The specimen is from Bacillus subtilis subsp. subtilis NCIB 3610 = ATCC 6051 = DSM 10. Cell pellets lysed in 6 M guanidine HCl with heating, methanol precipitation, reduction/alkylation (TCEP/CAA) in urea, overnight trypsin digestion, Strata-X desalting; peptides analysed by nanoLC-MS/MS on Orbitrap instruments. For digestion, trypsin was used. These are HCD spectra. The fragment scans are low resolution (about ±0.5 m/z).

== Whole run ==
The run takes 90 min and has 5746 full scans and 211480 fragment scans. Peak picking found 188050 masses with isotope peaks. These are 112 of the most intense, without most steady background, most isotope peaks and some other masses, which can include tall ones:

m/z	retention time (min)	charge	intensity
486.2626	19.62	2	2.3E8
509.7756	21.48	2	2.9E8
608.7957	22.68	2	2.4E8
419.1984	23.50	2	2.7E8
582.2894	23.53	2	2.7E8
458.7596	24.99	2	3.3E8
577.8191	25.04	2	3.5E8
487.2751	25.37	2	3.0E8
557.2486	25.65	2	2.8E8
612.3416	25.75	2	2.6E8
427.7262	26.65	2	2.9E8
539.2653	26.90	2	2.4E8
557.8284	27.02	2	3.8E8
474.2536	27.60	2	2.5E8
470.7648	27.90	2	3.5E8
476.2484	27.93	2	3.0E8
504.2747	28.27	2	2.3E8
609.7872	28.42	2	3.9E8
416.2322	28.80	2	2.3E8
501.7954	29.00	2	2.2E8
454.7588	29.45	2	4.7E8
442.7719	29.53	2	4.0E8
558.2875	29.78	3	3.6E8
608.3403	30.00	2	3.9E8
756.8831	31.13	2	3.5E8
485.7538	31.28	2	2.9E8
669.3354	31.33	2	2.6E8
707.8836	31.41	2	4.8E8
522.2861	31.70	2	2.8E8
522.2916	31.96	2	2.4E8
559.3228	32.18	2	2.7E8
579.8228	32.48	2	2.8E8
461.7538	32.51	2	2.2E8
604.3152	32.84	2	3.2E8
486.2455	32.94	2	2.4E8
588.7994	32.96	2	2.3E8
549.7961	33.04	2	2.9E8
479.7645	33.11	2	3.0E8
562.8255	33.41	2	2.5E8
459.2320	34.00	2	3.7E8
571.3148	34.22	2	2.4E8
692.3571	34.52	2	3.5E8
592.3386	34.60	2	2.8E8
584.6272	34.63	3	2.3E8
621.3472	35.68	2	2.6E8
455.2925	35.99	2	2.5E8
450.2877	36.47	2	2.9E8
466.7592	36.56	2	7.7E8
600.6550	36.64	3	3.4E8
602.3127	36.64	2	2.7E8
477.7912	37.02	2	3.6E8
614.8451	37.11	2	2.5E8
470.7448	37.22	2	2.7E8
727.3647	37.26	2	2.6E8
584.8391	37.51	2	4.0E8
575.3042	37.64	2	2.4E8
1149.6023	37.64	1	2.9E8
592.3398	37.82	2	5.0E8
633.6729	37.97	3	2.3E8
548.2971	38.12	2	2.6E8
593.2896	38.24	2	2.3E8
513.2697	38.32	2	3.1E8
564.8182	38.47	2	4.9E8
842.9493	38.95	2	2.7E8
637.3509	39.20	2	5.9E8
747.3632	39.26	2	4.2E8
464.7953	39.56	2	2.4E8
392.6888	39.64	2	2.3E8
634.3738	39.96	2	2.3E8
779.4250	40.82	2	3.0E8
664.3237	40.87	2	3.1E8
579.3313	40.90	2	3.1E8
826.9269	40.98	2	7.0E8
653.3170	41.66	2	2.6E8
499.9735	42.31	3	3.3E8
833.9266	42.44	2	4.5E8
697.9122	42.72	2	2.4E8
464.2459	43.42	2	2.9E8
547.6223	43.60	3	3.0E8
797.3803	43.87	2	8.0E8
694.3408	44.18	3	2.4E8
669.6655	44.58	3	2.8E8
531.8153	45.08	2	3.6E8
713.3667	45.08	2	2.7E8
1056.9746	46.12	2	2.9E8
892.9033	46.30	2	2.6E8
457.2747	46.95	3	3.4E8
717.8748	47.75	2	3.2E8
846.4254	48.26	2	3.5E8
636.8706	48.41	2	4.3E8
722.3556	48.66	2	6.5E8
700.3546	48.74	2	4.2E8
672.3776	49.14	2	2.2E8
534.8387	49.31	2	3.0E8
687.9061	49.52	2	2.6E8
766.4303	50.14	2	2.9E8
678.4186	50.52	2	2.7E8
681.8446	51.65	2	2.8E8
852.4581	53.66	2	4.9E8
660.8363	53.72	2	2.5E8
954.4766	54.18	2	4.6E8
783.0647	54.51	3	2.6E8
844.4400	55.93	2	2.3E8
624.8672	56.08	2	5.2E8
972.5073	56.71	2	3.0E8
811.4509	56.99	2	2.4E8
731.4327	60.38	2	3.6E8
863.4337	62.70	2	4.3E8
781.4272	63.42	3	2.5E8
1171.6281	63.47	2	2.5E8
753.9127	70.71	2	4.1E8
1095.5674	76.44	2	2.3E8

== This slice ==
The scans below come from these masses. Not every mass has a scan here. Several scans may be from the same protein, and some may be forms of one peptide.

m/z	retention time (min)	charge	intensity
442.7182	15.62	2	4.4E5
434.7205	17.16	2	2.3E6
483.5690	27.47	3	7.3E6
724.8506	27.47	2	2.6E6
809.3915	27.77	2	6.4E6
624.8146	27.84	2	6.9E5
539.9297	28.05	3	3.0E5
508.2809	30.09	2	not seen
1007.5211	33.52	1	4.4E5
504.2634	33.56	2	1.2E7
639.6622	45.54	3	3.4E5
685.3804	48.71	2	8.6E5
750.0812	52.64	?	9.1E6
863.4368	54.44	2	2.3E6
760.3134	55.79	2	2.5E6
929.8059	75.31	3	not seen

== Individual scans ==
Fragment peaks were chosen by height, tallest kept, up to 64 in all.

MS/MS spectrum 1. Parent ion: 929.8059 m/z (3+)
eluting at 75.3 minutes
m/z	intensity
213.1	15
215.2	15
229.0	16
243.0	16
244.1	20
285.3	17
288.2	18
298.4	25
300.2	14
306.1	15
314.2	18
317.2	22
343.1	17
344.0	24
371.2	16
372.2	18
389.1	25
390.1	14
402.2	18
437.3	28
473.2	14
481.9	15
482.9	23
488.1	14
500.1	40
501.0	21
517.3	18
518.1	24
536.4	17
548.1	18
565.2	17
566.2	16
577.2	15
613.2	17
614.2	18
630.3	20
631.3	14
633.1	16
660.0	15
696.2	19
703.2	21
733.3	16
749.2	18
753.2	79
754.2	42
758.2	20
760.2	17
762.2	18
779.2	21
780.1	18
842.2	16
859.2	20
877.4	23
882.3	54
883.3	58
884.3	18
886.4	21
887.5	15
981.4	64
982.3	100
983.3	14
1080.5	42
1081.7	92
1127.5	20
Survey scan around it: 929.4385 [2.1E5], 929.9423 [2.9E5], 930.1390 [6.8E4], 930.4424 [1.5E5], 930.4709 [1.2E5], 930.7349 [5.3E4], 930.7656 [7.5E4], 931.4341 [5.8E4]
Hits: {"IDTSGWALMEVNDLDGALQQIEAGLK": 0.80, "something else": 0.20}
Source protein: Transcription activator GutR (gutR, P39143), if the peptide is right
Assignments:
mz,ion
229.0,b(2)
317.2,y(3)
517.3,y(5)
630.3,y(6)
758.2,y(7)
859.2,b(16)(2+)
886.4,y(8)
887.5,y(8) M+1
1127.5,y(11)

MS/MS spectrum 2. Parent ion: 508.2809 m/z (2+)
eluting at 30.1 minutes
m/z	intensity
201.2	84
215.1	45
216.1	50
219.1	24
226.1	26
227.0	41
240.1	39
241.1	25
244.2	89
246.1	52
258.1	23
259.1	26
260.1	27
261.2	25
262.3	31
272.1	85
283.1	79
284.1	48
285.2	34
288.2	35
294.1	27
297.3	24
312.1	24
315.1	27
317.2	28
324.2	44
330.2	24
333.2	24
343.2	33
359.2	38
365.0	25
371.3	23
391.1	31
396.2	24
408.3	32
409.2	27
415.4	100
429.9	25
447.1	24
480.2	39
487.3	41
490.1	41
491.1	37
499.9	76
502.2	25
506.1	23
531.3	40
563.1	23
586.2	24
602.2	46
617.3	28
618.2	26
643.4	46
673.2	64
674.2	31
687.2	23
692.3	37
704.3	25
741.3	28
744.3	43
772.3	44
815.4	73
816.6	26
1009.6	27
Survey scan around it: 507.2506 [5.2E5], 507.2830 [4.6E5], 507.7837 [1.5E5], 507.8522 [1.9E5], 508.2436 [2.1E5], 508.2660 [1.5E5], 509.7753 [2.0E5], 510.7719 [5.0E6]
Hits: {"SLAAAAGLDAR": 0.99}
Source protein: Transcription activator GutR (gutR, P39143)
Assignments:
mz,ion
201.2,b(2)
244.2,a(3)
246.1,y(2)
272.1,b(3)
315.1,a(4)
343.2,b(4)
396.2,b(5)-H2O
408.3,y(9)(2+)
531.3,y(5)
602.2,y(6)
673.2,y(7)
674.2,y(7) M+1
744.3,y(8)
815.4,y(9)

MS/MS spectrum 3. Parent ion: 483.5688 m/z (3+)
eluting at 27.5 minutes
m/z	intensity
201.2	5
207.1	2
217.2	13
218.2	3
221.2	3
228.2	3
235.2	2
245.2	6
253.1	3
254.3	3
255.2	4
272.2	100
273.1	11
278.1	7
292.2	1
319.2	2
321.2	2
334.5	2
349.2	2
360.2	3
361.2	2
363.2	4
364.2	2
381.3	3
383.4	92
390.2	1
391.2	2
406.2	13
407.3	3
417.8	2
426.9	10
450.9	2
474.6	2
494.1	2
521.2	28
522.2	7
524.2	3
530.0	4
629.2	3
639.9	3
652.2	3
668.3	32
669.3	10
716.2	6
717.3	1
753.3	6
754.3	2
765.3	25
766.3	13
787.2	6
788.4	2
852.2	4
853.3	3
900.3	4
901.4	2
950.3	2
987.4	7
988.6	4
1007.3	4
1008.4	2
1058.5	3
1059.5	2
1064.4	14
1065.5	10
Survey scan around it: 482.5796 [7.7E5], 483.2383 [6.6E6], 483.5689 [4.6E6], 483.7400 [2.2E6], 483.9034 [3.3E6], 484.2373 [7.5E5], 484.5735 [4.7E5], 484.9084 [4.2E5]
Hits: {"IGGYASFTQHDPR": 0.99}
Source protein: Uncharacterized protein YwqG (ywqG, P96719)
Assignments:
mz,ion
228.2,b(3)
272.2,y(2)
426.9,y(11)(3+)
524.2,y(4)
639.9,y(11)(2+)
652.2,y(5)
668.3,y(12)(2+)
753.3,y(6)
754.3,y(6) M+1
900.3,y(7)
901.4,y(7) M+1
987.4,y(8)
988.6,y(8) M+1
1058.5,y(9)
1059.5,y(9) M+1

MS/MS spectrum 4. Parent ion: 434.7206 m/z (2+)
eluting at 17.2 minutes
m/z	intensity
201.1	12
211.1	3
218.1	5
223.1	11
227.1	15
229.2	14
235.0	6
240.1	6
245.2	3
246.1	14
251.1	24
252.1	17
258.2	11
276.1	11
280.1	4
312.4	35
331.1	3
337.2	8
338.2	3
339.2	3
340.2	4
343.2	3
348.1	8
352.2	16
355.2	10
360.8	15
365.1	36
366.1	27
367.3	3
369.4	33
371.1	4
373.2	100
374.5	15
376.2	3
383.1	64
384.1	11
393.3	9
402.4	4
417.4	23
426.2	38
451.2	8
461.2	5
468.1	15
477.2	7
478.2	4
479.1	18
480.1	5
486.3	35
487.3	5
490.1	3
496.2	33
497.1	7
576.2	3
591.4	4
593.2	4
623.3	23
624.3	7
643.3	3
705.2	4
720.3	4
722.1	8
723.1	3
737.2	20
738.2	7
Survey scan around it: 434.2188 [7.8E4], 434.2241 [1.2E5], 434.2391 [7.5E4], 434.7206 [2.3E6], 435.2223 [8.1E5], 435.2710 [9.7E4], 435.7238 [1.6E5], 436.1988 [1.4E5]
Hits: {"MNHLPEK": 0.99}
Source protein: Uncharacterized protein YwqG (ywqG, P96719)
Assignments:
mz,ion
218.1,a(2)
229.2,b(2)-NH3
246.1,b(2)
258.2,y(2)-H2O
276.1,y(2)
312.4,y(5)(2+)
355.2,a(3) or y(3)-H2O
365.1,b(3)-H2O
369.4,y(6)(2+)
373.2,y(3)
383.1,b(3)
384.1,b(3) M+1
468.1,a(4) or y(4)-H2O
479.1,b(4)-NH3
480.1,b(4)-NH3 M+1
486.3,y(4)
487.3,y(4) M+1
496.2,b(4)
497.1,b(4) M+1
576.2,b(5)-NH3
593.2,b(5)
623.3,y(5)
624.3,y(5) M+1
705.2,b(6)-NH3
737.2,y(6)
738.2,y(6) M+1

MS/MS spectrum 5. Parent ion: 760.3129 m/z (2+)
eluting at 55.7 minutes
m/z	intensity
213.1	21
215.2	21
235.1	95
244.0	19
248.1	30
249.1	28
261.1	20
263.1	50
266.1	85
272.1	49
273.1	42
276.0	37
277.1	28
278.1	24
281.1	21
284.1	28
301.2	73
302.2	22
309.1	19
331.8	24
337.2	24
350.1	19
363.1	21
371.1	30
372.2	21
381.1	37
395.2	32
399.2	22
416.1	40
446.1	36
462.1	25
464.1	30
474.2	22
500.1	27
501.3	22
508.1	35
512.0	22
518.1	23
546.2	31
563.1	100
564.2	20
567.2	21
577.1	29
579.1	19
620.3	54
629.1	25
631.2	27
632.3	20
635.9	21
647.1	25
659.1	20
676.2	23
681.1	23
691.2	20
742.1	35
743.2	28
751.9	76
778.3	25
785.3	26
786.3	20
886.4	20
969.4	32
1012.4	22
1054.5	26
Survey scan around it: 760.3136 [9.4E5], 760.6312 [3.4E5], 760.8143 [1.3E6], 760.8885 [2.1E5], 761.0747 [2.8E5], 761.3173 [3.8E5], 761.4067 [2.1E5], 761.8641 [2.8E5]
Hits: {"DFSNVLYNWDC[Carbamidomethyl]S": 0.99}
Source protein: Uncharacterized protein YwqG (ywqG, P96719)
Assignments:
mz,ion
235.1,a(2)
248.1,y(2)-H2O
263.1,b(2)
266.1,y(2)
350.1,b(3)
363.1,y(3)-H2O
381.1,y(3)
446.1,b(4)-H2O
464.1,b(4)
546.2,b(5)-NH3
563.1,b(5)
564.2,b(5) M+1
567.2,y(4)
676.2,b(6)
681.1,y(5)

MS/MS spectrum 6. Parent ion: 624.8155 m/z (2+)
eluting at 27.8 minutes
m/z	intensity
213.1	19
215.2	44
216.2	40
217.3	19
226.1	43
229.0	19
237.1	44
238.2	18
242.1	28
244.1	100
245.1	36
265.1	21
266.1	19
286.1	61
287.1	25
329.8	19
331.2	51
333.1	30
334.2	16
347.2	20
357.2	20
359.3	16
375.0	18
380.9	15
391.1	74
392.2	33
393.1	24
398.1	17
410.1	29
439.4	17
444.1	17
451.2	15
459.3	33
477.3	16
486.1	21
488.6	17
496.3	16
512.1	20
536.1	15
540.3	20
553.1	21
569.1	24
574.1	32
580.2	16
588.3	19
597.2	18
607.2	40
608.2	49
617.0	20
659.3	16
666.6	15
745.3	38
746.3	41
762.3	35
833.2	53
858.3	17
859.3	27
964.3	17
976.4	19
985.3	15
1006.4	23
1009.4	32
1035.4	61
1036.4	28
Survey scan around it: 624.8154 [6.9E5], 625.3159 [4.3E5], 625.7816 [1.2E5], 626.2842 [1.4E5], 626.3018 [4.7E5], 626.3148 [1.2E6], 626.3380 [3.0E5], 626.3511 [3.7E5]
Hits: {"NEFISATAGNPK": 0.90}
Source protein: Transcription activator GutR (gutR, P39143)
Assignments:
mz,ion
226.1,y(2)-H2O or b(2)-H2O
244.1,y(2) or b(2)
329.8,y(7)(2+)
391.1,b(3)
398.1,y(4)-NH3
486.1,y(5) or b(4)-H2O
574.1,b(5)-NH3
745.3,y(8)
858.3,y(9)

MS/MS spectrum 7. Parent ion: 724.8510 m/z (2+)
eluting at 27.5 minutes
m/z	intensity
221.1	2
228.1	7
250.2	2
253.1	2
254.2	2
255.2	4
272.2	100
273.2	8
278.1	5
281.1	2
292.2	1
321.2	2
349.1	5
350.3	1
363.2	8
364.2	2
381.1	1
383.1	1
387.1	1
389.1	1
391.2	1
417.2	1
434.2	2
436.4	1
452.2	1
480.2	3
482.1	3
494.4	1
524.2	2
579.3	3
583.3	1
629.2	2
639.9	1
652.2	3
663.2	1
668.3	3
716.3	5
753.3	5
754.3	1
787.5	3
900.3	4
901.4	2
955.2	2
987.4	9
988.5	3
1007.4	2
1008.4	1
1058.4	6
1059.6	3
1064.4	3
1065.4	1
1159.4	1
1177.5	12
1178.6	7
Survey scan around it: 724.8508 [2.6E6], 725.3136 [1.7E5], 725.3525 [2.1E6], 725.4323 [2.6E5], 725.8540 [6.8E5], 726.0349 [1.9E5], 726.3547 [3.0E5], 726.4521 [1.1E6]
Same neutral mass as scan 3, in a different charge state and at about the same time. Recurring here: that scan's b(3), y(2), y(4), y(5), y(6), y(7), y(8) and y(9).
Hits: {"IGGYASFTQHDPR": 0.99}
Source protein: Uncharacterized protein YwqG (ywqG, P96719)
Assignments:
mz,ion
228.1,b(3)
254.2,y(2)-H2O
255.2,y(2)-NH3
272.2,y(2)
363.2,a(4)
387.1,y(3)
524.2,y(4)
652.2,y(5)
753.3,y(6)
754.3,y(6) M+1
900.3,y(7)
901.4,y(7) M+1
987.4,y(8)
988.5,y(8) M+1
1058.4,y(9)
1059.6,y(9) M+1
1177.5,b(11)
1178.6,b(11) M+1

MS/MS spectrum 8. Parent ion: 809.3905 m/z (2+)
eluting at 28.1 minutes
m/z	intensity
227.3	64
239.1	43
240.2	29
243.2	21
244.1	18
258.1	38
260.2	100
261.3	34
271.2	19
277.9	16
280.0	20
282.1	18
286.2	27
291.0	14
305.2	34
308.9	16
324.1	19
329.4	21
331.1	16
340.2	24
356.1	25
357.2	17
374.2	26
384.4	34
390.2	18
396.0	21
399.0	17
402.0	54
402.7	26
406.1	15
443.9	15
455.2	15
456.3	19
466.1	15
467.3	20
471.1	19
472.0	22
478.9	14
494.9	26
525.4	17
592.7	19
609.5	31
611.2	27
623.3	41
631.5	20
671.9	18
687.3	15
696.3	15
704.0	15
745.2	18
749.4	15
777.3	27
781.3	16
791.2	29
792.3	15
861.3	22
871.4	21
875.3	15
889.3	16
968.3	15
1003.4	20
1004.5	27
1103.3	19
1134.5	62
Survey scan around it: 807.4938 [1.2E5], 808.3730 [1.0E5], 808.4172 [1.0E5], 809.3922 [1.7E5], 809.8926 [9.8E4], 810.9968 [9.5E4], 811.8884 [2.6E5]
Hits: {"ILEQSDAHDAYDLK": 0.90}
Source protein: Transcription activator GutR (gutR, P39143)
Assignments:
mz,ion
227.3,b(2)
243.2,y(2)-NH3
260.2,y(2)
356.1,b(3)
456.3,a(4)
467.3,b(4)-NH3
609.5,y(5)
696.3,y(12)(2+)
861.3,y(7)
1134.5,y(10)

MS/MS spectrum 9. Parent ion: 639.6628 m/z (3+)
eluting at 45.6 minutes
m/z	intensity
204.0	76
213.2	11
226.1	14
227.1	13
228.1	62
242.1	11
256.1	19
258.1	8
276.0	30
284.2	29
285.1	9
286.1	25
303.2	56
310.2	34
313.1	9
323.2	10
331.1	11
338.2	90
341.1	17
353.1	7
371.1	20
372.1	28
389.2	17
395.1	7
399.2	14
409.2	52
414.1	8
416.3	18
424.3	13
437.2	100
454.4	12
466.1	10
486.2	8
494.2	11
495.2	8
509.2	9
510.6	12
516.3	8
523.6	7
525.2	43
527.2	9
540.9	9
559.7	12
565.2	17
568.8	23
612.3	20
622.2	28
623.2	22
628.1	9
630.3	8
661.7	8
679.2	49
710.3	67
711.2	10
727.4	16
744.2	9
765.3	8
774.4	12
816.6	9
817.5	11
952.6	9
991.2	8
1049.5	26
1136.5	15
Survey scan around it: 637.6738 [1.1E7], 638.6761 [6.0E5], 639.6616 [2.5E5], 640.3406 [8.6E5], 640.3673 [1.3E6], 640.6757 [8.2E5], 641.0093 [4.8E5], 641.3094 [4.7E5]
Hits: {"DGLFGAPSEGEIENVVKR": 0.90}
Source protein: Transcription activator GutR (gutR, P39143)
Assignments:
mz,ion
258.1,a(3)
286.1,b(3)
303.2,y(2)
466.1,b(10)(2+)
679.2,y(12)(2+)
727.4,b(8)-H2O or y(6)-NH3
816.6,y(15)(2+)

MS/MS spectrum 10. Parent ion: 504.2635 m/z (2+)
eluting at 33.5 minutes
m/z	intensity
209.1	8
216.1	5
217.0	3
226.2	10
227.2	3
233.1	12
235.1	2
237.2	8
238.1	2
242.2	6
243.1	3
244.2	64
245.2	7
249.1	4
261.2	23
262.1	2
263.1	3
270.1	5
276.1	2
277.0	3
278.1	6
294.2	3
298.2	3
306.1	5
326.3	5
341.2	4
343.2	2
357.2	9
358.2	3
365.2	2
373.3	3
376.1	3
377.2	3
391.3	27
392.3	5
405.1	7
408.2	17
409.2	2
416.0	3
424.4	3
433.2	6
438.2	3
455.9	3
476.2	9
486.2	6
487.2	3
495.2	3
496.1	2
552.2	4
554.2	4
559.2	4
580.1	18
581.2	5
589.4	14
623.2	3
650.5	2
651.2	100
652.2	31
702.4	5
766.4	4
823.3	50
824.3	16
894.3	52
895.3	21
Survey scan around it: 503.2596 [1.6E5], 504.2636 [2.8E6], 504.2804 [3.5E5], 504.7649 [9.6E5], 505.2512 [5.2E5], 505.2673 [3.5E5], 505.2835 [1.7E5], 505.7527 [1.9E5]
Hits: {"IAGDPYFPK": 0.99}
Source protein: Uncharacterized protein YwqG (ywqG, P96719)
Assignments:
mz,ion
226.2,y(2)-H2O
242.2,b(3)
244.2,y(2)
357.2,b(4)
358.2,b(4) M+1
373.3,y(3)-H2O
391.3,y(3)
392.3,y(3) M+1
589.4,a(6)
651.2,y(5)
652.2,y(5) M+1
766.4,y(6)
823.3,y(7)
824.3,y(7) M+1
894.3,y(8)
895.3,y(8) M+1

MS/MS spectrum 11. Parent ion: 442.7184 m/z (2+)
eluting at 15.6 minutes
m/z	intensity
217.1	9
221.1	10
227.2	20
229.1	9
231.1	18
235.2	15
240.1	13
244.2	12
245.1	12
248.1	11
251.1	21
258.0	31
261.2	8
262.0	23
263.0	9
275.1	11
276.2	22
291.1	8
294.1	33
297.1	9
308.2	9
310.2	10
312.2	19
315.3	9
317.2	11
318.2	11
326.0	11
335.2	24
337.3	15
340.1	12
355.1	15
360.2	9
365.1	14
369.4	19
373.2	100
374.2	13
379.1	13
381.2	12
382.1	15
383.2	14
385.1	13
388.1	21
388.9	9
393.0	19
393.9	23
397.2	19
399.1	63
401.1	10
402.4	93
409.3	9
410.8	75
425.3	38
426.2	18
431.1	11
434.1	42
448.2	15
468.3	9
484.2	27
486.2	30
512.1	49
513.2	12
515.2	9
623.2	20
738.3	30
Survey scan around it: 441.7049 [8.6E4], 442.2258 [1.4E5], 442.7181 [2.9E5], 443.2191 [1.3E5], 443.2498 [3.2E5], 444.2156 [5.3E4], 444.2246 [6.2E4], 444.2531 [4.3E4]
Relative to scan 4, the neutral mass is about 16.00 Da heavier. Recurring here: scan 4's y(2), y(3), y(4) and y(5). Shifted by that mass: scan 4's b(2) to 262.0, b(3) to 399.1, b(4) to 512.1.
Hits: {"M[Oxidation]NHLPEK": 0.99}
Source protein: Uncharacterized protein YwqG (ywqG, P96719)
Assignments:
mz,ion
262.0,b(2)
276.2,y(2)
355.1,y(3)-H2O
373.2,y(3)
374.2,y(3) M+1
382.1,b(3)-NH3
399.1,b(3)
434.1,prec-H2O(2+)
468.3,y(4)-H2O
486.2,y(4)
512.1,b(4)
513.2,b(4) M+1
623.2,y(5)
738.3,b(6)

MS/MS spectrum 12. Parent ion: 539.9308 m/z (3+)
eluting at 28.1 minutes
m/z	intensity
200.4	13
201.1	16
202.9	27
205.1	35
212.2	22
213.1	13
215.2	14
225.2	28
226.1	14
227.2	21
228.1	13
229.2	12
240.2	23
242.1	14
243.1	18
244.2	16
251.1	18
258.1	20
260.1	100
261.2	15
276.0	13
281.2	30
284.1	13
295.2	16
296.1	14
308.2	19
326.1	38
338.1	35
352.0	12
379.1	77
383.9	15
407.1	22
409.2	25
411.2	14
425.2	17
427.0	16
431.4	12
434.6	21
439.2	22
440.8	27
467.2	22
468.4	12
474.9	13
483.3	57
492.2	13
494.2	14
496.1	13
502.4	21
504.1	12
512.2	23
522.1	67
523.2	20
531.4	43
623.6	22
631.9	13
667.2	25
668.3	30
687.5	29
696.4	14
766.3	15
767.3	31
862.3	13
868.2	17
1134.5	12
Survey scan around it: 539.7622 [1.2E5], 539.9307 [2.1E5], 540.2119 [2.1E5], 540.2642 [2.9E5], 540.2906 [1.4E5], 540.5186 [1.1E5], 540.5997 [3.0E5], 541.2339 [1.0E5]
Same neutral mass as scan 8, in a different charge state and at about the same time. Recurring here: that scan's b(2), y(2), y(10) and y(12)(2+).
Hits: {"ILEQSDAHDAYDLK": 0.90}
Source protein: Transcription activator GutR (gutR, P39143)
Assignments:
mz,ion
227.2,b(2)
260.1,y(2)
338.1,b(3)-H2O
379.1,b(7)(2+) or y(10)(3+)
431.4,y(7)(2+)
467.2,y(8)(2+) or b(4)-NH3
502.4,y(13)(3+)
631.9,y(11)(2+)
668.3,b(6)-H2O
696.4,y(12)(2+)
1134.5,y(10)

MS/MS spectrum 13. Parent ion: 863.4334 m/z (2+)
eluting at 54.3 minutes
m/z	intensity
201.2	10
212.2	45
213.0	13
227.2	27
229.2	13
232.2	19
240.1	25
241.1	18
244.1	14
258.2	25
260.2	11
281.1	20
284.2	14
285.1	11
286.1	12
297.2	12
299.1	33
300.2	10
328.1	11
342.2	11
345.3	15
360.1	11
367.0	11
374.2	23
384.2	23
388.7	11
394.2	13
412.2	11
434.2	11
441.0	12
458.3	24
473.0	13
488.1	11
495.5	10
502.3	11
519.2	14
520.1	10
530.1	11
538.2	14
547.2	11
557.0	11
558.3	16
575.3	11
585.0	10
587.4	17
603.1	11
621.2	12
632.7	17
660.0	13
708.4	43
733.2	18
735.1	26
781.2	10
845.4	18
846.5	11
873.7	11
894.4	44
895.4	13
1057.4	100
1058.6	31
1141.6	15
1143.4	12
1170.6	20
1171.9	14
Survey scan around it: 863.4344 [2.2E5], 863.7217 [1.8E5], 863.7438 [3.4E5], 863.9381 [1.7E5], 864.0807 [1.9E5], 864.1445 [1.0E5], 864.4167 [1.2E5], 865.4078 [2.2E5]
Hits: {"EQPNSIYWSYLLGR": 0.99}
Source protein: Transcription activator GutR (gutR, P39143)
Assignments:
mz,ion
232.2,y(2)
240.1,b(2)-H2O
258.2,b(2)
328.1,y(3)-NH3
345.3,y(3)
458.3,y(4)
538.2,b(5)-H2O
621.2,y(5)
708.4,y(6)
735.1,y(12)(2+)
894.4,y(7)
895.4,y(7) M+1
1057.4,y(8)
1058.6,y(8) M+1
1170.6,y(9)

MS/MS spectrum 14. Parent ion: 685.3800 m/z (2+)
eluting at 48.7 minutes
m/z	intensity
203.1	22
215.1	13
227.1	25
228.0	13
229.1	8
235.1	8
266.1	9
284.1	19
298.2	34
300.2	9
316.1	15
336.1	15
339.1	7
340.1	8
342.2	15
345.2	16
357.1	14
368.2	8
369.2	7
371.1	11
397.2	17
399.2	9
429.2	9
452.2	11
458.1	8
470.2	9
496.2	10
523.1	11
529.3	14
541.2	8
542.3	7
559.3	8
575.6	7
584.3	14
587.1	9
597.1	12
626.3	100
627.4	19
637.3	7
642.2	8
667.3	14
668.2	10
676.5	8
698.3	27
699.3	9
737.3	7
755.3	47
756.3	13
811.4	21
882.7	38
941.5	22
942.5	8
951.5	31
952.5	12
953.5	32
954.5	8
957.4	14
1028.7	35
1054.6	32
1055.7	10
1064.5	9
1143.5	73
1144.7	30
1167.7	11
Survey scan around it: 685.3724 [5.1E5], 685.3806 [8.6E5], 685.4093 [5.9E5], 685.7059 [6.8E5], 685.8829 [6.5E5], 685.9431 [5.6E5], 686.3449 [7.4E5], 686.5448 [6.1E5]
Hits: {"LIDSWEPAIGIR": 0.99}
Source protein: Transcription activator GutR (gutR, P39143)
Assignments:
mz,ion
227.1,b(2)
342.2,b(3)
345.2,y(3)
429.2,b(4)
458.1,y(4)
529.3,y(5)
626.3,y(6)
627.4,y(6) M+1
676.5,prec-H2O(2+)
737.3,y(7)-H2O
755.3,y(7)
756.3,y(7) M+1
941.5,y(8)
942.5,y(8) M+1
1028.7,y(9)
1064.5,b(10)-H2O
1143.5,y(10)
1144.7,y(10) M+1

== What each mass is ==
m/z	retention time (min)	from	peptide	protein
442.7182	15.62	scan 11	M[Oxidation]NHLPEK	ywqG
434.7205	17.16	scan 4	MNHLPEK	ywqG
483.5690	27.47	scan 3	IGGYASFTQHDPR	ywqG
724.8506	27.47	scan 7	IGGYASFTQHDPR	ywqG
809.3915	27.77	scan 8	ILEQSDAHDAYDLK	gutR
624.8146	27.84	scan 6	NEFISATAGNPK	gutR
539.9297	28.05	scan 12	ILEQSDAHDAYDLK	gutR
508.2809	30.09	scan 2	SLAAAAGLDAR	gutR
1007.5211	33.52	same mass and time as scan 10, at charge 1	IAGDPYFPK	ywqG
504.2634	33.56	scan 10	IAGDPYFPK	ywqG
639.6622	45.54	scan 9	DGLFGAPSEGEIENVVKR	gutR
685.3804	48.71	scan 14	LIDSWEPAIGIR	gutR
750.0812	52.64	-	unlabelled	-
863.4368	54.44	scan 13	EQPNSIYWSYLLGR	gutR
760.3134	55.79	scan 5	DFSNVLYNWDC[Carbamidomethyl]S	ywqG
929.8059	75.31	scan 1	IDTSGWALMEVNDLDGALQQIEAGLK (uncertain)	gutR, if the peptide is right

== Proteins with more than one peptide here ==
- Scans 2, 6, 8, 9, 12, 13 and 14: 6 peptides of Transcription activator GutR (gutR, P39143). These scans cover residues 128-145, 378-389, 456-466, 535-548, 646-659 and 804-815 of its 829 residues. Scan 1 may belong here too.
- Scans 3, 4, 5, 7, 10 and 11: 4 peptides of Uncharacterized protein YwqG (ywqG, P96719). These scans cover residues 1-7, 39-47, 195-207 and 250-261 of its 261 residues.